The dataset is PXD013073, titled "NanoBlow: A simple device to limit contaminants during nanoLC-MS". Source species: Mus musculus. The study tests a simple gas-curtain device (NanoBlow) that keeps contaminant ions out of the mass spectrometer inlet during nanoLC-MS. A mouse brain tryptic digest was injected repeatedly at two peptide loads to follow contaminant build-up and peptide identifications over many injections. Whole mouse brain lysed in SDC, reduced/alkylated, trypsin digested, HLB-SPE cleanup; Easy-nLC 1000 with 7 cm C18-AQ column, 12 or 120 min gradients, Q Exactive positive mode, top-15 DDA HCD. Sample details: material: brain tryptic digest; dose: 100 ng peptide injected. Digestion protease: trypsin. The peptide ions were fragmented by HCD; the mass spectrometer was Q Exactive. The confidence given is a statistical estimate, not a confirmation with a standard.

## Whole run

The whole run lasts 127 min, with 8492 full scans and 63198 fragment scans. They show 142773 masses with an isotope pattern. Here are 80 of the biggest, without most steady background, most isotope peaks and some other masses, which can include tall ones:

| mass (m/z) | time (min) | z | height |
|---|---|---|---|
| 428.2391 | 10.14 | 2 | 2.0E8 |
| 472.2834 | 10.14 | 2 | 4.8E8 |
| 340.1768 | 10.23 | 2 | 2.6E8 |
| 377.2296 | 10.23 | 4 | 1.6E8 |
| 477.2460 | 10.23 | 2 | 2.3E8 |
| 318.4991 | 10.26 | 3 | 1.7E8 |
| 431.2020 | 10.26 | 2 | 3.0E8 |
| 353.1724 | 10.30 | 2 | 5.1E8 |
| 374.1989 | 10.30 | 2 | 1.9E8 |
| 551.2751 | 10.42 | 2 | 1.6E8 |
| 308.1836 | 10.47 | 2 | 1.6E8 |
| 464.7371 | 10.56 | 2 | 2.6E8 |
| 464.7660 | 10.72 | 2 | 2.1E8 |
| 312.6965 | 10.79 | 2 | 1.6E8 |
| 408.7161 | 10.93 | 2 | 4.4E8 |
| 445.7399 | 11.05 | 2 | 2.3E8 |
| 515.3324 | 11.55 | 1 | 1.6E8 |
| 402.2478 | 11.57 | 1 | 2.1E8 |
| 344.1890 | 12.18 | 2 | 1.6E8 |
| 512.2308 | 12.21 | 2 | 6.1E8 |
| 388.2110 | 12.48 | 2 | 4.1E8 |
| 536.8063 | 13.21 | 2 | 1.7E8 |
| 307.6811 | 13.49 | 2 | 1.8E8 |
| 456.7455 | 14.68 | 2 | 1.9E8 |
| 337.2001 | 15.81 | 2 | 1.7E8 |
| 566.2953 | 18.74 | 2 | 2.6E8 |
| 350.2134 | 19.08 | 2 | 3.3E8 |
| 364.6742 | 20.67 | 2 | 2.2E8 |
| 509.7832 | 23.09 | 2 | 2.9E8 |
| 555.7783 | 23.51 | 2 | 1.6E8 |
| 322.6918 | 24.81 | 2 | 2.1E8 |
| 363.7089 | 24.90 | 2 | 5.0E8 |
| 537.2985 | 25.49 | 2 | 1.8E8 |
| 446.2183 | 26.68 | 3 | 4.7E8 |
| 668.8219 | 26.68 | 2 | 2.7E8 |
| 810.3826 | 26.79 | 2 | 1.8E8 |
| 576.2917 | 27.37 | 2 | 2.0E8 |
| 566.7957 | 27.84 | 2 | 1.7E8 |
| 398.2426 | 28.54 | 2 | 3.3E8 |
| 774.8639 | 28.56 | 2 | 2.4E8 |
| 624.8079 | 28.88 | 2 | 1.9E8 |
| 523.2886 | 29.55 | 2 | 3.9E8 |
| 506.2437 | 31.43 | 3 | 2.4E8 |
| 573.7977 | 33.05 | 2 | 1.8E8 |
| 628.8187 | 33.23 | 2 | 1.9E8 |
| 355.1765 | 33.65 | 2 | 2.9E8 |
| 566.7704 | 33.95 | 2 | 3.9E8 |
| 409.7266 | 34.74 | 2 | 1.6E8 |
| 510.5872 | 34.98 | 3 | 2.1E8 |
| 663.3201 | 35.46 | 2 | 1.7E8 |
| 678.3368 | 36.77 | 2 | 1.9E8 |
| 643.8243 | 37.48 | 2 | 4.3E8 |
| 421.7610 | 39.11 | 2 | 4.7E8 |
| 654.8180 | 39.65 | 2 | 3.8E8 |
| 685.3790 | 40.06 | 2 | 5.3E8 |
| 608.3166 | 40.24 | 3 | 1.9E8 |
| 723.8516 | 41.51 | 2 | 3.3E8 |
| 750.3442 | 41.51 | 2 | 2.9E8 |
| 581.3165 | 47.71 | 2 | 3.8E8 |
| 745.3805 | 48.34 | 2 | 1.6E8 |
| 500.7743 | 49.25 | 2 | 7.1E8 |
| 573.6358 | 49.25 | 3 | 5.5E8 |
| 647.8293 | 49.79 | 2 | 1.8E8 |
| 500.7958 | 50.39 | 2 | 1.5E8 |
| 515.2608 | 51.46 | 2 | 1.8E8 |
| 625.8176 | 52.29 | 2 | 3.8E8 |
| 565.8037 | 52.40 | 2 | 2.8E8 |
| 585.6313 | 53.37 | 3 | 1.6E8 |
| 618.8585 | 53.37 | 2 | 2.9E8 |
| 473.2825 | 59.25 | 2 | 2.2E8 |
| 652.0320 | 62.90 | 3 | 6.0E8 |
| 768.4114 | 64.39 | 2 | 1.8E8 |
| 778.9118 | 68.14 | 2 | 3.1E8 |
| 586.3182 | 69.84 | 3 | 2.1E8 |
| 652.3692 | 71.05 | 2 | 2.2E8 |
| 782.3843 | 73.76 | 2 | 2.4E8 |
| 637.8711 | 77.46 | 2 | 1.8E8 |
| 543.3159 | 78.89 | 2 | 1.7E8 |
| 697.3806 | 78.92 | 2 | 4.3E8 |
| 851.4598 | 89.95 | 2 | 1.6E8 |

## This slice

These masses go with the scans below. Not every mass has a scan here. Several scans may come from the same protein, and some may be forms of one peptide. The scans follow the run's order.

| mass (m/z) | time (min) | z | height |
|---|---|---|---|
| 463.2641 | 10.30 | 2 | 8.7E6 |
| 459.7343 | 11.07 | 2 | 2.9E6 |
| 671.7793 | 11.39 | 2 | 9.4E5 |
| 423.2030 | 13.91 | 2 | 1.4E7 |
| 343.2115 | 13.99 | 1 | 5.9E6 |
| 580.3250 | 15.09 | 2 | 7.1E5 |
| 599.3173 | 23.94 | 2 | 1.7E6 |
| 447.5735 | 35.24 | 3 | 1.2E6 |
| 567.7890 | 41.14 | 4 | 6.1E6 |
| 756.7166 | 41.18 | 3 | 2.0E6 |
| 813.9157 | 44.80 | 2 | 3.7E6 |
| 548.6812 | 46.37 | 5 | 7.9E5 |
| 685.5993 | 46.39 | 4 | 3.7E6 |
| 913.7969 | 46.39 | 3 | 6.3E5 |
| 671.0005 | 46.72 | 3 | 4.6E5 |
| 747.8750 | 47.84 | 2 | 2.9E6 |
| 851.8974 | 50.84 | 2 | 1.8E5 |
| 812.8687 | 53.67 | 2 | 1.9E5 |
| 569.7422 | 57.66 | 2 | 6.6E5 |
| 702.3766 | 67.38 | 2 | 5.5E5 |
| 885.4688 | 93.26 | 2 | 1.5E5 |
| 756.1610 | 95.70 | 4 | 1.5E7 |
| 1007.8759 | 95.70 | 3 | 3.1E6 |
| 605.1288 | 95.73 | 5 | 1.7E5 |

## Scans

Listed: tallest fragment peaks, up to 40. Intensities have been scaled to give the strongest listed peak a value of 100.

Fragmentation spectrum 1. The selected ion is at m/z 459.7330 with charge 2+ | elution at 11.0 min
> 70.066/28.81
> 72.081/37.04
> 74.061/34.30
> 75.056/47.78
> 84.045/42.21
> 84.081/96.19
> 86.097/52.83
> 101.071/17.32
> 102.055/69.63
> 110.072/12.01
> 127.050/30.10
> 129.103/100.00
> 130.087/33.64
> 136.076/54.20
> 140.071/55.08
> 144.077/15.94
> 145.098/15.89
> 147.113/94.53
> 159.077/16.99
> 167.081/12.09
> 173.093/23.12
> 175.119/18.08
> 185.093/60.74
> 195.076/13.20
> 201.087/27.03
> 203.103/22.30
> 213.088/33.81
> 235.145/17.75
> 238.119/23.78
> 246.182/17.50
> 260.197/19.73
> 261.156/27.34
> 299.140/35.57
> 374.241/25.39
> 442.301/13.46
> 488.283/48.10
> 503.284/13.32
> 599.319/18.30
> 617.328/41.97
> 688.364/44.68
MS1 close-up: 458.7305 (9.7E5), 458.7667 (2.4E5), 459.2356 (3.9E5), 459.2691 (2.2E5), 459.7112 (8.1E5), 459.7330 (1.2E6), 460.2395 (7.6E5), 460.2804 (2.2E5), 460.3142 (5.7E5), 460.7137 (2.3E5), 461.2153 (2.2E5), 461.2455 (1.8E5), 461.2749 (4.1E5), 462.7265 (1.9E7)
Match: ETAENNLK (prob. 99%)
Protein: Heat shock protein 105 kDa (Hsph1, Q61699)
Matched peaks:
> 70.066/28.81 ?
> 72.081/37.04 ?
> 74.061/34.30 immonium T
> 75.056/47.78 ?
> 84.045/42.21 immonium E-H2O
> 84.081/96.19 immonium K-NH3
> 86.097/52.83 immonium L/I
> 101.071/17.32 ?
> 102.055/69.63 a1
> 110.072/12.01 ?
> 127.050/30.10 ?
> 129.103/100.00 y1-H2O
> 130.087/33.64 y1-NH3
> 136.076/54.20 ?
> 140.071/55.08 ?
> 144.077/15.94 ?
> 145.098/15.89 ?
> 147.113/94.53 y1
> 159.077/16.99 ?
> 167.081/12.09 ?
> 173.093/23.12 ?
> 175.119/18.08 ?
> 185.093/60.74 ?
> 195.076/13.20 ?
> 201.087/27.03 ?
> 203.103/22.30 a2
> 213.088/33.81 b2-H2O
> 235.145/17.75 ?
> 238.119/23.78 ?
> 246.182/17.50 ?
> 260.197/19.73 y2
> 261.156/27.34 ?
> 299.140/35.57 ?
> 374.241/25.39 y3
> 442.301/13.46 ?
> 488.283/48.10 y4
> 503.284/13.32 ?
> 599.319/18.30 y5-H2O
> 617.328/41.97 y5
> 688.364/44.68 y6

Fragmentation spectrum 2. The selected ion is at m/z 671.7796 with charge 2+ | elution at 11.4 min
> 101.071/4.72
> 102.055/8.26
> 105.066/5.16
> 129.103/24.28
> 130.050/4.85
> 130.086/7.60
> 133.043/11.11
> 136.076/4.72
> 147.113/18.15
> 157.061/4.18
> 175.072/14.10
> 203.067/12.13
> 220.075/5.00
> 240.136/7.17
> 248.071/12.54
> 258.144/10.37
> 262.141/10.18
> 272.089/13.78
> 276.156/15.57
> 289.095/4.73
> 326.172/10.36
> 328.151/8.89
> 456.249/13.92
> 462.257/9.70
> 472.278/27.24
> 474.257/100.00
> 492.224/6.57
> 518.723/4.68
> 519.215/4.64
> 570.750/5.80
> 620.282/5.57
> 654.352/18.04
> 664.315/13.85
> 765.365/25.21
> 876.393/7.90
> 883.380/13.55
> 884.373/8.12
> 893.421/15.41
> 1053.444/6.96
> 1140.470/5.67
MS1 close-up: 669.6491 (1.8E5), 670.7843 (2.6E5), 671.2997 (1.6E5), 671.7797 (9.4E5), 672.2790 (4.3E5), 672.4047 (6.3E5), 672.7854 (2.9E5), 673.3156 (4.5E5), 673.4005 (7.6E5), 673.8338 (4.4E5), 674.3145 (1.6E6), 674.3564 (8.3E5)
Match: DSSC[Carbamidomethyl]QTSN[Deamidated]SVEK (prob. 98%)
Protein: Breast carcinoma-amplified sequence 1 homolog (Bcas1, Q80YN3)
Matched peaks:
> 101.071/4.72 immonium Q
> 102.055/8.26 immonium E
> 105.066/5.16 ?
> 129.103/24.28 y1-H2O
> 130.050/4.85 ?
> 130.086/7.60 y1-NH3
> 133.043/11.11 immonium C(cam)
> 136.076/4.72 ?
> 147.113/18.15 y1
> 157.061/4.18 ?
> 175.072/14.10 a2
> 203.067/12.13 b2
> 220.075/5.00 ?
> 240.136/7.17 ?
> 248.071/12.54 ?
> 258.144/10.37 y2-H2O
> 262.141/10.18 ?
> 272.089/13.78 b3-H2O
> 276.156/15.57 y2
> 289.095/4.73 ?
> 326.172/10.36 ?
> 328.151/8.89 ?
> 456.249/13.92 ?
> 462.257/9.70 y4
> 472.278/27.24 ?
> 474.257/100.00 ?
> 492.224/6.57 ?
> 518.723/4.68 y9-NH3++
> 519.215/4.64 ?
> 570.750/5.80 y10++
> 620.282/5.57 ?
> 654.352/18.04 ?
> 664.315/13.85 y6
> 765.365/25.21 y7
> 876.393/7.90 y8-NH3
> 883.380/13.55 ?
> 884.373/8.12 ?
> 893.421/15.41 y8
> 1053.444/6.96 y9
> 1140.470/5.67 ?

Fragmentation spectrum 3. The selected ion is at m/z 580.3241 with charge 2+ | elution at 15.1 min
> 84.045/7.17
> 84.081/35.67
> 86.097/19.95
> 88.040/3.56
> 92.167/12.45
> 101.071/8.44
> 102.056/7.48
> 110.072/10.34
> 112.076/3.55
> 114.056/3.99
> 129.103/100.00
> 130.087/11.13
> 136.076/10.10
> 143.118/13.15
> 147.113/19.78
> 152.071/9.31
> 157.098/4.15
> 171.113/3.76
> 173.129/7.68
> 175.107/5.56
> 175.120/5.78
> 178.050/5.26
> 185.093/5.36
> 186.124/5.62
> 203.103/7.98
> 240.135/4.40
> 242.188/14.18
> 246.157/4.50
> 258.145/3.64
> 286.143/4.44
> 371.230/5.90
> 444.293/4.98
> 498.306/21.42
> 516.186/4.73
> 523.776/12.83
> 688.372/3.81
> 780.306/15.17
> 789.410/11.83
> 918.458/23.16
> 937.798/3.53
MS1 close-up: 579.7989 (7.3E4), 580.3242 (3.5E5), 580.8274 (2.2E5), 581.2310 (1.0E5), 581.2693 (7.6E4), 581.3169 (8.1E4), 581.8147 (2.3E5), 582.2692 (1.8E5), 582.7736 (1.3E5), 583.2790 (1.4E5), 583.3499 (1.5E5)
Match: LKETAENNLK (prob. 99%)
Protein: Heat shock protein 105 kDa (Hsph1, Q61699)
Matched peaks:
> 84.045/7.17 immonium E-H2O
> 84.081/35.67 immonium K-NH3
> 86.097/19.95 immonium L/I
> 88.040/3.56 ?
> 92.167/12.45 ?
> 101.071/8.44 ?
> 102.056/7.48 immonium E
> 110.072/10.34 ?
> 112.076/3.55 ?
> 114.056/3.99 ?
> 129.103/100.00 y1-H2O
> 130.087/11.13 y1-NH3
> 136.076/10.10 ?
> 143.118/13.15 ?
> 147.113/19.78 y1
> 152.071/9.31 ?
> 157.098/4.15 ?
> 171.113/3.76 ?
> 173.129/7.68 ?
> 175.107/5.56 ?
> 175.120/5.78 ?
> 178.050/5.26 ?
> 185.093/5.36 ?
> 186.124/5.62 ?
> 203.103/7.98 ?
> 240.135/4.40 ?
> 242.188/14.18 b2
> 246.157/4.50 ?
> 258.145/3.64 ?
> 286.143/4.44 ?
> 371.230/5.90 b3
> 444.293/4.98 ?
> 498.306/21.42 ?
> 516.186/4.73 ?
> 523.776/12.83 y9++
> 688.372/3.81 y6
> 780.306/15.17 ?
> 789.410/11.83 y7
> 918.458/23.16 y8
> 937.798/3.53 ?

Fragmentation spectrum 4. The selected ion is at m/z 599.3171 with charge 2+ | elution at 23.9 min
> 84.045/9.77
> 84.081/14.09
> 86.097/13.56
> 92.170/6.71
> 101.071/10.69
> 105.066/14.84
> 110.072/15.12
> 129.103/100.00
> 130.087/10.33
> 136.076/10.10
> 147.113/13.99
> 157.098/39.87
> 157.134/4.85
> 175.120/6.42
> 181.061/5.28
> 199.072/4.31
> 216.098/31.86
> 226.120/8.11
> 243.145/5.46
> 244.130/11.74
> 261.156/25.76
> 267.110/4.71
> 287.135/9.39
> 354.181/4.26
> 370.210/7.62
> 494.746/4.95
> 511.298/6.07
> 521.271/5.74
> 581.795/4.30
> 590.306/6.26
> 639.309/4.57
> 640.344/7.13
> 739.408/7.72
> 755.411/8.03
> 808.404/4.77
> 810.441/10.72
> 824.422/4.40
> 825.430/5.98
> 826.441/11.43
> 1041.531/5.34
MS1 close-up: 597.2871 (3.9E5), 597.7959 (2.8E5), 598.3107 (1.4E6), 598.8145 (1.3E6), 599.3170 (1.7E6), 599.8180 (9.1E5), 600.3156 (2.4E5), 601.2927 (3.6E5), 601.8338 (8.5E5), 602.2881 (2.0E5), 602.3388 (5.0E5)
Match: no peptide assigned

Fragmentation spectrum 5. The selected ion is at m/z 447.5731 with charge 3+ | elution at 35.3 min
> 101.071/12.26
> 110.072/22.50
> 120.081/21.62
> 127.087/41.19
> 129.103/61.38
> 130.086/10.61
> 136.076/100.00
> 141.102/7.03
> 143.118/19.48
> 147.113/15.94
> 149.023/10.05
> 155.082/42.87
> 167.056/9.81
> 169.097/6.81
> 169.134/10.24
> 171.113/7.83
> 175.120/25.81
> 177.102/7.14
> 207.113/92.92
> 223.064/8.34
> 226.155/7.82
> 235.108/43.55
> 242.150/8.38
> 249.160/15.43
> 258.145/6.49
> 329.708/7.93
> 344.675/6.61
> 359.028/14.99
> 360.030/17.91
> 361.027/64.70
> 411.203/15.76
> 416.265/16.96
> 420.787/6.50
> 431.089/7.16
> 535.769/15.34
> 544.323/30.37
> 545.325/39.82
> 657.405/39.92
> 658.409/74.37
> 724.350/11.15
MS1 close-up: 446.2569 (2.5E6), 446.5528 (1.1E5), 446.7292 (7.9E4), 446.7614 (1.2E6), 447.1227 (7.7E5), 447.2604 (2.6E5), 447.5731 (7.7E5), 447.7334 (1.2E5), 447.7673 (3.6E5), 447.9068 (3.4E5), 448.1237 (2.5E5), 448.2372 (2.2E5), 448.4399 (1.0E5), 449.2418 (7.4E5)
Match: GPVQGTIHFEQK (prob. 60%)
Protein: Superoxide dismutase [Cu-Zn] (Sod1, P08228), if the peptide is right
Matched peaks:
> 101.071/12.26 immonium Q
> 110.072/22.50 immonium H
> 120.081/21.62 immonium F
> 127.087/41.19 a2
> 129.103/61.38 y1-H2O
> 130.086/10.61 y1-NH3
> 136.076/100.00 ?
> 141.102/7.03 ?
> 143.118/19.48 ?
> 147.113/15.94 y1
> 149.023/10.05 ?
> 155.082/42.87 b2
> 167.056/9.81 ?
> 169.097/6.81 ?
> 169.134/10.24 ?
> 171.113/7.83 ?
> 175.120/25.81 ?
> 177.102/7.14 ?
> 207.113/92.92 ?
> 223.064/8.34 ?
> 226.155/7.82 a3
> 235.108/43.55 ?
> 242.150/8.38 ?
> 249.160/15.43 ?
> 258.145/6.49 y2-NH3
> 329.708/7.93 ?
> 344.675/6.61 y5++
> 359.028/14.99 ?
> 360.030/17.91 ?
> 361.027/64.70 ?
> 411.203/15.76 ?
> 416.265/16.96 ?
> 420.787/6.50 ?
> 431.089/7.16 ?
> 535.769/15.34 y9-NH3++
> 544.323/30.37 ?
> 545.325/39.82 ?
> 657.405/39.92 ?
> 658.409/74.37 ?
> 724.350/11.15 ?

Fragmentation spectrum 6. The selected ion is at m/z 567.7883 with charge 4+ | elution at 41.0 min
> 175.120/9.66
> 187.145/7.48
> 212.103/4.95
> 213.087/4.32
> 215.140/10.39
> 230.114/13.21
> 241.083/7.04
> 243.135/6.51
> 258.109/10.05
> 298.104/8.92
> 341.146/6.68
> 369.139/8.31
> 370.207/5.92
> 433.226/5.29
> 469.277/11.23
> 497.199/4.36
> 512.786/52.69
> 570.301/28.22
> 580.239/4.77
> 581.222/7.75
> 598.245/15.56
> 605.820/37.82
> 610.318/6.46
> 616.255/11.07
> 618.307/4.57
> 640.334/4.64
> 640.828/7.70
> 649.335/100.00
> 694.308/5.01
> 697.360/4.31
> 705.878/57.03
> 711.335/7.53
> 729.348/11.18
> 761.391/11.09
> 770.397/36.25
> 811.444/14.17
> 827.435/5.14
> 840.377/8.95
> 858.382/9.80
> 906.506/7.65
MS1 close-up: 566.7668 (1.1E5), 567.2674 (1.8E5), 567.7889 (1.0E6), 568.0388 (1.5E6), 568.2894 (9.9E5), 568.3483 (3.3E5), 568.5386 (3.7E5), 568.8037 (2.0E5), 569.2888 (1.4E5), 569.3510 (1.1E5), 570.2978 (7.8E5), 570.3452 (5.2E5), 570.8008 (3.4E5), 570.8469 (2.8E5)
Match: QEGAETLELSADGRPVTTHTR (prob. 99%)
Protein: Vesicular glutamate transporter 1 (Slc17a7, Q3TXX4)
Matched peaks:
> 175.120/9.66 y1
> 187.145/7.48 int TL-CO
> 212.103/4.95 ?
> 213.087/4.32 ?
> 215.140/10.39 int TL
> 230.114/13.21 a2
> 241.083/7.04 b2-NH3
> 243.135/6.51 int LE
> 258.109/10.05 b2
> 298.104/8.92 b3-NH3
> 341.146/6.68 ?
> 369.139/8.31 b4-NH3
> 370.207/5.92 ?
> 433.226/5.29 y12+++
> 469.277/11.23 ?
> 497.199/4.36 b5-H2O
> 512.786/52.69 y9++
> 570.301/28.22 y10++
> 580.239/4.77 ?
> 581.222/7.75 ?
> 598.245/15.56 b6-H2O
> 605.820/37.82 y11++
> 610.318/6.46 ?
> 616.255/11.07 b6
> 618.307/4.57 ?
> 640.334/4.64 y12-H2O++
> 640.828/7.70 y12-NH3++
> 649.335/100.00 y12++
> 694.308/5.01 ?
> 697.360/4.31 y6-NH3
> 705.878/57.03 y13++
> 711.335/7.53 b7-H2O
> 729.348/11.18 b7
> 761.391/11.09 y14-H2O++
> 770.397/36.25 y14++
> 811.444/14.17 y7
> 827.435/5.14 ?
> 840.377/8.95 b8-H2O
> 858.382/9.80 b8
> 906.506/7.65 ?

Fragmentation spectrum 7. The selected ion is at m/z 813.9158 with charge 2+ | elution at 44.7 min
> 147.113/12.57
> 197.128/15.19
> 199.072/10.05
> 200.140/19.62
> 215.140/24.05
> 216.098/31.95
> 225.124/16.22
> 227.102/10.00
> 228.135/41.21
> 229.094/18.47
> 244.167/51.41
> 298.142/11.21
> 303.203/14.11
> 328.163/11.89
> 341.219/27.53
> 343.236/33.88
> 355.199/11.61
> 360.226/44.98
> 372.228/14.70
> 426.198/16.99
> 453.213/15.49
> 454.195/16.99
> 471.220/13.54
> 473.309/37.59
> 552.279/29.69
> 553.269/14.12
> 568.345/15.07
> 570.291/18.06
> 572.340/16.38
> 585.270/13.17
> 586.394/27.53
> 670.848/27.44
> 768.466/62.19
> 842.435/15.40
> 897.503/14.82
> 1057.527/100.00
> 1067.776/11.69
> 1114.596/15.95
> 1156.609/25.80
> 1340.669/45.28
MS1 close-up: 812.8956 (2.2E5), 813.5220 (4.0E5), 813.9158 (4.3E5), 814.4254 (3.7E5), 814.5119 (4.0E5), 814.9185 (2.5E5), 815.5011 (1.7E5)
Match: ELNNVC[Carbamidomethyl]EPVVTQPK (prob. 99%)
Protein: Heat shock protein 105 kDa (Hsph1, Q61699)
Matched peaks:
> 147.113/12.57 y1
> 197.128/15.19 int PV
> 199.072/10.05 ?
> 200.140/19.62 int LN-CO
> 215.140/24.05 a2
> 216.098/31.95 ?
> 225.124/16.22 b2-H2O
> 227.102/10.00 int EP
> 228.135/41.21 int LN
> 229.094/18.47 int NN
> 244.167/51.41 y2
> 298.142/11.21 ?
> 303.203/14.11 ?
> 328.163/11.89 int NNV
> 341.219/27.53 ?
> 343.236/33.88 ?
> 355.199/11.61 y3-NH3
> 360.226/44.98 ?
> 372.228/14.70 y3
> 426.198/16.99 ?
> 453.213/15.49 b4-H2O
> 454.195/16.99 b4-NH3
> 471.220/13.54 b4
> 473.309/37.59 ?
> 552.279/29.69 b5-H2O
> 553.269/14.12 b5-NH3
> 568.345/15.07 ?
> 570.291/18.06 b5
> 572.340/16.38 y5
> 585.270/13.17 ?
> 586.394/27.53 ?
> 670.848/27.44 ?
> 768.466/62.19 y7
> 842.435/15.40 ?
> 897.503/14.82 y8
> 1057.527/100.00 y9
> 1067.776/11.69 ?
> 1114.596/15.95 ?
> 1156.609/25.80 y10
> 1340.669/45.28 ?

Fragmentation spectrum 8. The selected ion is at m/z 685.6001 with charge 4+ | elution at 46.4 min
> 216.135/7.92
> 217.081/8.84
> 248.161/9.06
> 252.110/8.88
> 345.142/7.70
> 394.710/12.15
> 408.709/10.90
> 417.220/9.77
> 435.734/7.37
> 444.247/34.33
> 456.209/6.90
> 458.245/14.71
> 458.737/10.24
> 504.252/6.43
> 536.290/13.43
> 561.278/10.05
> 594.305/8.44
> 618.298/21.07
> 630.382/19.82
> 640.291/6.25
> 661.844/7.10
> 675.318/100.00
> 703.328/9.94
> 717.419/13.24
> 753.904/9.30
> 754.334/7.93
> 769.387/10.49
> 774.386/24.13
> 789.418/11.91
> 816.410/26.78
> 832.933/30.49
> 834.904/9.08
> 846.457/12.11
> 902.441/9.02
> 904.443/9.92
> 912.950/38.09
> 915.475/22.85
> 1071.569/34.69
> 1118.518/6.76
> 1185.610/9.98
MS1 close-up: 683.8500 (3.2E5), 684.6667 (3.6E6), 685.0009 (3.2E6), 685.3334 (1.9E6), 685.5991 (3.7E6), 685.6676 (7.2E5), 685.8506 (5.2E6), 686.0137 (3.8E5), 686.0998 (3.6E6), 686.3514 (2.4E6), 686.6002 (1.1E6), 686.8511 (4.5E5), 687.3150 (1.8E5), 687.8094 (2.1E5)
Match: SKDKEDLVC[Carbamidomethyl]SAALHNPQESPATLTK (prob. 99%)
Protein: Reticulon-4 (Rtn4, Q99P72)
Matched peaks:
> 216.135/7.92 b2
> 217.081/8.84 int ES
> 248.161/9.06 y2
> 252.110/8.88 int HN
> 345.142/7.70 int QES
> 394.710/12.15 ?
> 408.709/10.90 b7++
> 417.220/9.77 ?
> 435.734/7.37 ?
> 444.247/34.33 ?
> 456.209/6.90 ?
> 458.245/14.71 b8++
> 458.737/10.24 ?
> 504.252/6.43 ?
> 536.290/13.43 y10++
> 561.278/10.05 ?
> 594.305/8.44 ?
> 618.298/21.07 ?
> 630.382/19.82 y6
> 640.291/6.25 ?
> 661.844/7.10 y12++
> 675.318/100.00 ?
> 703.328/9.94 b6
> 717.419/13.24 y7
> 753.904/9.30 y14++
> 754.334/7.93 ?
> 769.387/10.49 ?
> 774.386/24.13 ?
> 789.418/11.91 y15++
> 816.410/26.78 b7
> 832.933/30.49 y16++
> 834.904/9.08 b15++
> 846.457/12.11 y8
> 902.441/9.02 ?
> 904.443/9.92 y17-NH3++
> 912.950/38.09 y17++
> 915.475/22.85 b8
> 1071.569/34.69 y10
> 1118.518/6.76 ?
> 1185.610/9.98 y11

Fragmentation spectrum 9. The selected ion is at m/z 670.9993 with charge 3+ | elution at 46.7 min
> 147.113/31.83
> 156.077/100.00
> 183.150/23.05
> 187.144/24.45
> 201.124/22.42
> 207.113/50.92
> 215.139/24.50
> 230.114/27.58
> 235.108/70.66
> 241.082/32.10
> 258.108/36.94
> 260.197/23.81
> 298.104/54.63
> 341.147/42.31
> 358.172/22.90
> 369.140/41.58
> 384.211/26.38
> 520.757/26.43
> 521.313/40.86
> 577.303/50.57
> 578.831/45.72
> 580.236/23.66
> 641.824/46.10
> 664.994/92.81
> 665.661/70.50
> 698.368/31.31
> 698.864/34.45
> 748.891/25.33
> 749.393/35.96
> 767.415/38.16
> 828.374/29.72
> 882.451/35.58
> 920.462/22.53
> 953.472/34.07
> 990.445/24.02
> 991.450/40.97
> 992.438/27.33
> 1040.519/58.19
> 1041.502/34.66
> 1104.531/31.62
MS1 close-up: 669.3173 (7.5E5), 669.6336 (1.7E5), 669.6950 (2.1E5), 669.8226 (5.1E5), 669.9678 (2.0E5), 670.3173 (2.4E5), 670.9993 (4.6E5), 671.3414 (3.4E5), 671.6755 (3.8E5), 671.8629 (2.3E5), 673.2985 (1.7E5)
Relative to scan 6, this peptide measures about 257.15 Da lighter. Shared peaks include scan 6's b2. Shifted by that mass, divided by the ion's charge: that scan's y9++ to 384.21 (y7++ here), y12++ to 520.76 (y10++ here), y13++ to 577.30 (y11++ here), y14++ to 641.82 (y12++ here).
Match: QEGAETLELSADGRPVTTH (prob. 99%)
Protein: Vesicular glutamate transporter 1 (Slc17a7, Q3TXX4)
Matched peaks:
> 147.113/31.83 ?
> 156.077/100.00 y1
> 183.150/23.05 ?
> 187.144/24.45 int TL-CO
> 201.124/22.42 int LS
> 207.113/50.92 ?
> 215.139/24.50 int TL
> 230.114/27.58 a2
> 235.108/70.66 ?
> 241.082/32.10 b2-NH3
> 258.108/36.94 b2
> 260.197/23.81 ?
> 298.104/54.63 b3-NH3
> 341.147/42.31 ?
> 358.172/22.90 y3
> 369.140/41.58 b4-NH3
> 384.211/26.38 y7++
> 520.757/26.43 y10++
> 521.313/40.86 ?
> 577.303/50.57 y11++
> 578.831/45.72 ?
> 580.236/23.66 ?
> 641.824/46.10 y12++
> 664.994/92.81 parent-H2O+++
> 665.661/70.50 ?
> 698.368/31.31 y13++
> 698.864/34.45 y13++ M+1
> 748.891/25.33 y14++
> 749.393/35.96 y14++ M+1
> 767.415/38.16 y7
> 828.374/29.72 ?
> 882.451/35.58 y8
> 920.462/22.53 ?
> 953.472/34.07 y9
> 990.445/24.02 ?
> 991.450/40.97 ?
> 992.438/27.33 ?
> 1040.519/58.19 y10
> 1041.502/34.66 ?
> 1104.531/31.62 ?

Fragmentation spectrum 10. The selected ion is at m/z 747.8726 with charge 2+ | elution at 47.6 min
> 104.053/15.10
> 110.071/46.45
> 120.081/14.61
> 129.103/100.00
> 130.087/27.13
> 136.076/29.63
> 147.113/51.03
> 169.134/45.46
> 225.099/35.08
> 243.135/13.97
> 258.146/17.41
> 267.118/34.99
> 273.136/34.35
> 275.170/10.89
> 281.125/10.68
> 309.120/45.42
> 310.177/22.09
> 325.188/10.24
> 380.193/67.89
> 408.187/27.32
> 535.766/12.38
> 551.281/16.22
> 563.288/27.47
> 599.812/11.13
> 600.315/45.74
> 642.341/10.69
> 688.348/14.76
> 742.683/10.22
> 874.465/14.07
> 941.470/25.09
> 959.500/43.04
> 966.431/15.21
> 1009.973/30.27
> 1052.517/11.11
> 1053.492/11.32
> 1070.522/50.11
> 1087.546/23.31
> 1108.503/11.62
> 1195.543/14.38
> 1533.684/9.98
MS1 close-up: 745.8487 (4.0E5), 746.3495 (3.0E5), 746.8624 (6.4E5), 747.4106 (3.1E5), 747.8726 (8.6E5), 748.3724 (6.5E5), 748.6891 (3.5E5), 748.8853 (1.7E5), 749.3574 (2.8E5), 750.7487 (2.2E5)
Match: GD[Dehydrated]GPVQGTIHFEQK (prob. 85%)
Protein: Superoxide dismutase [Cu-Zn] (Sod1, P08228)
Matched peaks:
> 104.053/15.10 ?
> 110.071/46.45 immonium H
> 120.081/14.61 immonium F
> 129.103/100.00 y1-H2O
> 130.087/27.13 y1-NH3
> 136.076/29.63 ?
> 147.113/51.03 y1
> 169.134/45.46 ?
> 225.099/35.08 ?
> 243.135/13.97 ?
> 258.146/17.41 y2-NH3
> 267.118/34.99 ?
> 273.136/34.35 ?
> 275.170/10.89 y2
> 281.125/10.68 a4
> 309.120/45.42 b4
> 310.177/22.09 ?
> 325.188/10.24 int PVQ
> 380.193/67.89 a5
> 408.187/27.32 b5
> 535.766/12.38 y9-NH3++
> 551.281/16.22 y4
> 563.288/27.47 ?
> 599.812/11.13 ?
> 600.315/45.74 ?
> 642.341/10.69 y11++
> 688.348/14.76 y5
> 742.683/10.22 ?
> 874.465/14.07 ?
> 941.470/25.09 y8-H2O
> 959.500/43.04 y8
> 966.431/15.21 ?
> 1009.973/30.27 ?
> 1052.517/11.11 ?
> 1053.492/11.32 ?
> 1070.522/50.11 y9-NH3
> 1087.546/23.31 y9
> 1108.503/11.62 ?
> 1195.543/14.38 ?
> 1533.684/9.98 ?

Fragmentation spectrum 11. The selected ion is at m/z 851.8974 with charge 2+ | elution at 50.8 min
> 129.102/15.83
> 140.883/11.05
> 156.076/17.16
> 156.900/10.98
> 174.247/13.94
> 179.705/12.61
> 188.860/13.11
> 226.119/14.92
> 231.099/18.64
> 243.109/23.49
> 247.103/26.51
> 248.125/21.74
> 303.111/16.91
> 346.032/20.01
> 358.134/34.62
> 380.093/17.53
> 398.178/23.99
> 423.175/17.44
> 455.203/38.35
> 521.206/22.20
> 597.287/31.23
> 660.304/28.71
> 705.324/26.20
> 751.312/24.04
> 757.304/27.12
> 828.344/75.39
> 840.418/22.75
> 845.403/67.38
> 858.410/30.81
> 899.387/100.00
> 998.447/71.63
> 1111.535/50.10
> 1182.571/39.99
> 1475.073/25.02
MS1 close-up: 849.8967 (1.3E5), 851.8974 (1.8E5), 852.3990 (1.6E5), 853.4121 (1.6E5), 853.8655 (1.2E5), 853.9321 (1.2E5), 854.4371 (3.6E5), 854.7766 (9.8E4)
Match: DGGQYALVAAC[Carbamidomethyl]AAGGQGH (prob. 99%)
Protein: Trifunctional enzyme subunit beta, mitochondrial (Hadhb, Q99JY0)
Matched peaks:
> 129.102/15.83 ?
> 140.883/11.05 ?
> 156.076/17.16 y1
> 156.900/10.98 ?
> 174.247/13.94 ?
> 179.705/12.61 ?
> 188.860/13.11 ?
> 226.119/14.92 ?
> 231.099/18.64 ?
> 243.109/23.49 int GGQ
> 247.103/26.51 ?
> 248.125/21.74 ?
> 303.111/16.91 int AAC[Carbamidomethyl]
> 346.032/20.01 ?
> 358.134/34.62 b4
> 380.093/17.53 ?
> 398.178/23.99 y4
> 423.175/17.44 ?
> 455.203/38.35 y5
> 521.206/22.20 b5
> 597.287/31.23 ?
> 660.304/28.71 ?
> 705.324/26.20 b7
> 751.312/24.04 ?
> 757.304/27.12 y8
> 828.344/75.39 y9
> 840.418/22.75 ?
> 845.403/67.38 ?
> 858.410/30.81 b9-NH3
> 899.387/100.00 y10
> 998.447/71.63 y11
> 1111.535/50.10 y12
> 1182.571/39.99 y13
> 1475.073/25.02 ?

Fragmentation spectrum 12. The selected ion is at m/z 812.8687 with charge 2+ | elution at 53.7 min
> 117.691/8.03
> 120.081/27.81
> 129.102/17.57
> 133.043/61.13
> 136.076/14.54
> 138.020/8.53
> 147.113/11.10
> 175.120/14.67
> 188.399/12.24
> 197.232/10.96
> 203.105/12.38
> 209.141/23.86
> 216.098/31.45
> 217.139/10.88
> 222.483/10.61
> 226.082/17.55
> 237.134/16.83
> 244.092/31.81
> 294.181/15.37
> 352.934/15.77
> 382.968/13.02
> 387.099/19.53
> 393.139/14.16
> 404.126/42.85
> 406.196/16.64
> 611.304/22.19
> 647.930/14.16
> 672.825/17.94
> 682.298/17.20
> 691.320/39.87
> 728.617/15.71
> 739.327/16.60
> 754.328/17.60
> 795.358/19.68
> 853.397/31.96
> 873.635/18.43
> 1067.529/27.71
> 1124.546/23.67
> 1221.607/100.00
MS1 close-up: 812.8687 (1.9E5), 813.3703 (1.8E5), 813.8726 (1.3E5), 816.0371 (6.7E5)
Match: NEC[Carbamidomethyl]PTGLVDEDTFK (prob. 99%)
Protein: Calsenilin (Kcnip3, Q9QXT8)
Matched peaks:
> 117.691/8.03 ?
> 120.081/27.81 immonium F
> 129.102/17.57 y1-H2O
> 133.043/61.13 immonium C(cam)
> 136.076/14.54 ?
> 138.020/8.53 ?
> 147.113/11.10 y1
> 175.120/14.67 ?
> 188.399/12.24 ?
> 197.232/10.96 ?
> 203.105/12.38 ?
> 209.141/23.86 ?
> 216.098/31.45 a2
> 217.139/10.88 ?
> 222.483/10.61 ?
> 226.082/17.55 b2-H2O
> 237.134/16.83 ?
> 244.092/31.81 b2
> 294.181/15.37 y2
> 352.934/15.77 ?
> 382.968/13.02 ?
> 387.099/19.53 b3-NH3
> 393.139/14.16 ?
> 404.126/42.85 b3
> 406.196/16.64 ?
> 611.304/22.19 y11++
> 647.930/14.16 ?
> 672.825/17.94 ?
> 682.298/17.20 ?
> 691.320/39.87 y12++
> 728.617/15.71 ?
> 739.327/16.60 ?
> 754.328/17.60 y6
> 795.358/19.68 ?
> 853.397/31.96 y7
> 873.635/18.43 ?
> 1067.529/27.71 ?
> 1124.546/23.67 y10
> 1221.607/100.00 y11

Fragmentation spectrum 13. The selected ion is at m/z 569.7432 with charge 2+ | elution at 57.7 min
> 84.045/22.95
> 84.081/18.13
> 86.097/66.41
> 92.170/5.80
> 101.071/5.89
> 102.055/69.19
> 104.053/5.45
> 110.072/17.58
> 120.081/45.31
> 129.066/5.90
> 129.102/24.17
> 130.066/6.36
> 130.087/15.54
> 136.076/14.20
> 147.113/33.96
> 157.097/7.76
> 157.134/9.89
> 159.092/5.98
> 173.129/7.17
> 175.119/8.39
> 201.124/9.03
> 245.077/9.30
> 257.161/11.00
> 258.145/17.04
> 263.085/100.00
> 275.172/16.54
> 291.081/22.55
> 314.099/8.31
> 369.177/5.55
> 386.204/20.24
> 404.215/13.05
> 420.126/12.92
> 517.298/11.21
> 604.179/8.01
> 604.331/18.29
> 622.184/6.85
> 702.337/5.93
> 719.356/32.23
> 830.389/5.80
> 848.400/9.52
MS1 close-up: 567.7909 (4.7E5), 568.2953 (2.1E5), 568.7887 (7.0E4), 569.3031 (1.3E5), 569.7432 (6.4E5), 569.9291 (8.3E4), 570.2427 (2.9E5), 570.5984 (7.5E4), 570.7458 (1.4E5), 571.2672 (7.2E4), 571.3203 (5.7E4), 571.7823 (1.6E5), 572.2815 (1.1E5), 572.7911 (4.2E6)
Match: C[Pyro-carbamidomethyl]FEDSLEQK (prob. 75%)
Protein: Reticulon-4 (Rtn4, Q99P72), if the peptide is right
Matched peaks:
> 84.045/22.95 immonium E-H2O
> 84.081/18.13 immonium K-NH3
> 86.097/66.41 immonium L/I
> 92.170/5.80 ?
> 101.071/5.89 immonium Q
> 102.055/69.19 immonium E
> 104.053/5.45 ?
> 110.072/17.58 ?
> 120.081/45.31 immonium F
> 129.066/5.90 ?
> 129.102/24.17 y1-H2O
> 130.066/6.36 ?
> 130.087/15.54 y1-NH3
> 136.076/14.20 ?
> 147.113/33.96 y1
> 157.097/7.76 ?
> 157.134/9.89 ?
> 159.092/5.98 ?
> 173.129/7.17 int SL-CO
> 175.119/8.39 ?
> 201.124/9.03 int SL
> 245.077/9.30 int ED
> 257.161/11.00 y2-H2O
> 258.145/17.04 y2-NH3
> 263.085/100.00 a2
> 275.172/16.54 y2
> 291.081/22.55 b2
> 314.099/8.31 ?
> 369.177/5.55 ?
> 386.204/20.24 y3-H2O
> 404.215/13.05 y3
> 420.126/12.92 b3
> 517.298/11.21 y4
> 604.179/8.01 ?
> 604.331/18.29 y5
> 622.184/6.85 b5
> 702.337/5.93 y6-NH3
> 719.356/32.23 y6
> 830.389/5.80 y7-H2O
> 848.400/9.52 y7

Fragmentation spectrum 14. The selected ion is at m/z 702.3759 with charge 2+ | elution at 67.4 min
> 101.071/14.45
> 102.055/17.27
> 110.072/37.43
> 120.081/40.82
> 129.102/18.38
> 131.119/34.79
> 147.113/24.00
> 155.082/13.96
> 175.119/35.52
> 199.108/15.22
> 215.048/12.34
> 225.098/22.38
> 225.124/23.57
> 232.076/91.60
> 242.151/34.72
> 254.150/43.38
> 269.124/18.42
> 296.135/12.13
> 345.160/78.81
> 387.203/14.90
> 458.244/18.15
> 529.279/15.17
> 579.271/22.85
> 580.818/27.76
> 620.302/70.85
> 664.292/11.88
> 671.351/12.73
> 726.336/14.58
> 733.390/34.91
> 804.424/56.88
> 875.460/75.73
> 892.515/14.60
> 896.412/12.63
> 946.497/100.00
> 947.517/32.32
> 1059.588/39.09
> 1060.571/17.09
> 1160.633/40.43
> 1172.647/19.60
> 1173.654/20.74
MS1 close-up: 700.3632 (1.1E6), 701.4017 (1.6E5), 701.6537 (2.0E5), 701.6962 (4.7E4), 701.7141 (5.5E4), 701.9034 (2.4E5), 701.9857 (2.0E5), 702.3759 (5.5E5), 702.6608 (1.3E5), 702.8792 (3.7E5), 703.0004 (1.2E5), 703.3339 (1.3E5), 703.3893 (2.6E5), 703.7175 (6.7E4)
Match: AC[Carbamidomethyl]LLAAALGTTGER (prob. 99%)
Protein: Kelch repeat and BTB domain-containing protein 11 (Kbtbd11, Q8BNW9)
Matched peaks:
> 101.071/14.45 ?
> 102.055/17.27 immonium E
> 110.072/37.43 ?
> 120.081/40.82 ?
> 129.102/18.38 ?
> 131.119/34.79 ?
> 147.113/24.00 ?
> 155.082/13.96 ?
> 175.119/35.52 y1
> 199.108/15.22 ?
> 215.048/12.34 ?
> 225.098/22.38 ?
> 225.124/23.57 ?
> 232.076/91.60 b2
> 242.151/34.72 int ALG
> 254.150/43.38 ?
> 269.124/18.42 ?
> 296.135/12.13 ?
> 345.160/78.81 b3
> 387.203/14.90 ?
> 458.244/18.15 b4
> 529.279/15.17 b5
> 579.271/22.85 ?
> 580.818/27.76 ?
> 620.302/70.85 y6
> 664.292/11.88 ?
> 671.351/12.73 b7
> 726.336/14.58 ?
> 733.390/34.91 y7
> 804.424/56.88 y8
> 875.460/75.73 y9
> 892.515/14.60 ?
> 896.412/12.63 ?
> 946.497/100.00 y10
> 947.517/32.32 ?
> 1059.588/39.09 y11
> 1060.571/17.09 ?
> 1160.633/40.43 ?
> 1172.647/19.60 ?
> 1173.654/20.74 ?

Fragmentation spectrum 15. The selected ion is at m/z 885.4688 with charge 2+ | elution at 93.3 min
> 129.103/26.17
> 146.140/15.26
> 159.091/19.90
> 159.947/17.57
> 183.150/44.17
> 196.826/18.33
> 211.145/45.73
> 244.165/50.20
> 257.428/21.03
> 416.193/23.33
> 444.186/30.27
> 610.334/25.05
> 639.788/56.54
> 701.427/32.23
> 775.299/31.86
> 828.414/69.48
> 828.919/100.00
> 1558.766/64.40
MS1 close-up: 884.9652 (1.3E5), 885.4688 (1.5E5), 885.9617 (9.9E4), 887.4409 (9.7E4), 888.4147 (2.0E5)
Match: LPPDC[Carbamidomethyl]C[Carbamidomethyl]PLLVFVNPK via the M+1 peak (prob. 35%)
Matched peaks:
> 129.103/26.17 y1-H2O
> 146.140/15.26 ?
> 159.091/19.90 ?
> 159.947/17.57 ?
> 183.150/44.17 a2
> 196.826/18.33 ?
> 211.145/45.73 b2
> 244.165/50.20 y2
> 257.428/21.03 ?
> 416.193/23.33 ?
> 444.186/30.27 ?
> 610.334/25.05 ?
> 639.788/56.54 ?
> 701.427/32.23 ?
> 775.299/31.86 ?
> 828.414/69.48 y14++
> 828.919/100.00 y14++ M+1
> 1558.766/64.40 y13

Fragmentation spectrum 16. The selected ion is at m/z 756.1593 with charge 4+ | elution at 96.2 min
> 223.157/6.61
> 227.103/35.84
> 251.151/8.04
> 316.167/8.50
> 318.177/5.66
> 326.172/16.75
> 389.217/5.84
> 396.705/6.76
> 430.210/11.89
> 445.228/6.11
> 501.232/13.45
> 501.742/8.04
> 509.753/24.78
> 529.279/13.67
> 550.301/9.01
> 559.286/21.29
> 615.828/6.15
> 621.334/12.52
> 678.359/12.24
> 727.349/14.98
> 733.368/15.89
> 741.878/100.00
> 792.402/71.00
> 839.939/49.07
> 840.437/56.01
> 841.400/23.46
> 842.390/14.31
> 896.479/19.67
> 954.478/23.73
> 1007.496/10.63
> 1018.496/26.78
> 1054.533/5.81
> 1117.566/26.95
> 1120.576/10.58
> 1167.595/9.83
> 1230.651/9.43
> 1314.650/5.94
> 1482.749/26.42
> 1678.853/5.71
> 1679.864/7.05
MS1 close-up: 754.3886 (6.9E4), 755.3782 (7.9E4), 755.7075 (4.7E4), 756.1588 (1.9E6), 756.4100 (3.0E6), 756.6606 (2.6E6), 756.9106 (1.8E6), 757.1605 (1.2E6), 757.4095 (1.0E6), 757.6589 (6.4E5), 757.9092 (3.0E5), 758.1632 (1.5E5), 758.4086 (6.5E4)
Match: HIADLAGNPEVILPVPAFNVINGGSHAGNK (prob. 99%)
Protein: Alpha-enolase (Eno1, P17182)
Matched peaks:
> 223.157/6.61 a2
> 227.103/35.84 int PE
> 251.151/8.04 b2
> 316.167/8.50 int PAF
> 318.177/5.66 y3
> 326.172/16.75 int PEV
> 389.217/5.84 y4
> 396.705/6.76 b8++
> 430.210/11.89 int PAFN
> 445.228/6.11 b9++
> 501.232/13.45 ?
> 501.742/8.04 ?
> 509.753/24.78 b10++
> 529.279/13.67 int PAFNV
> 550.301/9.01 b5
> 559.286/21.29 b11++
> 615.828/6.15 b12++
> 621.334/12.52 b6
> 678.359/12.24 b7
> 727.349/14.98 y8
> 733.368/15.89 y15-NH3++
> 741.878/100.00 y15++
> 792.402/71.00 b8
> 839.939/49.07 y17++
> 840.437/56.01 y17++ M+1
> 841.400/23.46 y9
> 842.390/14.31 ?
> 896.479/19.67 y18++
> 954.478/23.73 y10
> 1007.496/10.63 ?
> 1018.496/26.78 b10
> 1054.533/5.81 ?
> 1117.566/26.95 b11
> 1120.576/10.58 ?
> 1167.595/9.83 y12
> 1230.651/9.43 b12
> 1314.650/5.94 y13
> 1482.749/26.42 y15
> 1678.853/5.71 ?
> 1679.864/7.05 ?

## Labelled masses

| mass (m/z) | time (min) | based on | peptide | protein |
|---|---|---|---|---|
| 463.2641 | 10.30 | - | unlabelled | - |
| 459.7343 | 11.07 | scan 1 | ETAENNLK | Hsph1 |
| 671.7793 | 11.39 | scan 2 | DSSC[Carbamidomethyl]QTSN[Deamidated]SVEK | Bcas1 |
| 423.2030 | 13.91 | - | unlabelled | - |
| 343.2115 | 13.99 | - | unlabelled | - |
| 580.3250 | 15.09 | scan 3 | LKETAENNLK | Hsph1 |
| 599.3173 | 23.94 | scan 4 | unlabelled | - |
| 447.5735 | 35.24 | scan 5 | GPVQGTIHFEQK (uncertain) | Sod1, if the peptide is right |
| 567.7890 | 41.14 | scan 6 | QEGAETLELSADGRPVTTHTR | Slc17a7 |
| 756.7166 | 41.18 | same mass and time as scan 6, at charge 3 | QEGAETLELSADGRPVTTHTR | Slc17a7 |
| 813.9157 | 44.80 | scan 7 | ELNNVC[Carbamidomethyl]EPVVTQPK | Hsph1 |
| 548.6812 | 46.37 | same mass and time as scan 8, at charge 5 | SKDKEDLVC[Carbamidomethyl]SAALHNPQESPATLTK | Rtn4 |
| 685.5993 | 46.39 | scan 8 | SKDKEDLVC[Carbamidomethyl]SAALHNPQESPATLTK | Rtn4 |
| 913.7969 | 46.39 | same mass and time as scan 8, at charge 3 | SKDKEDLVC[Carbamidomethyl]SAALHNPQESPATLTK | Rtn4 |
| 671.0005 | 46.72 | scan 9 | QEGAETLELSADGRPVTTH | Slc17a7 |
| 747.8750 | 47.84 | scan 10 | GD[Dehydrated]GPVQGTIHFEQK | Sod1 |
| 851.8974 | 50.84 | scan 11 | DGGQYALVAAC[Carbamidomethyl]AAGGQGH | Hadhb |
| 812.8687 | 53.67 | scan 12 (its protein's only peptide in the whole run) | NEC[Carbamidomethyl]PTGLVDEDTFK | Kcnip3 (rests on one peptide) |
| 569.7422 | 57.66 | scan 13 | C[Pyro-carbamidomethyl]FEDSLEQK (uncertain) | Rtn4, if the peptide is right |
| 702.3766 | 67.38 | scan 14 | AC[Carbamidomethyl]LLAAALGTTGER | Kbtbd11 |
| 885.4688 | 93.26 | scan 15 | LPPDC[Carbamidomethyl]C[Carbamidomethyl]PLLVFVNPK via the M+1 peak (only a guess) | - |
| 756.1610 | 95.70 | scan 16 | HIADLAGNPEVILPVPAFNVINGGSHAGNK | Eno1 |
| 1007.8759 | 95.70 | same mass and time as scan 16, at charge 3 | HIADLAGNPEVILPVPAFNVINGGSHAGNK | Eno1 |
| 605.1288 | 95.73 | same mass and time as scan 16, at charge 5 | HIADLAGNPEVILPVPAFNVINGGSHAGNK | Eno1 |

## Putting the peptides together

- Scans 1, 3 and 7: 3 peptides of Heat shock protein 105 kDa (Hsph1, Q61699). These scans cover residues 125-134 and 792-805 of its 858 residues.
- Scans 6 and 9: 2 peptides of Vesicular glutamate transporter 1 (Slc17a7, Q3TXX4). These scans cover residues 27-47 of its 560 residues.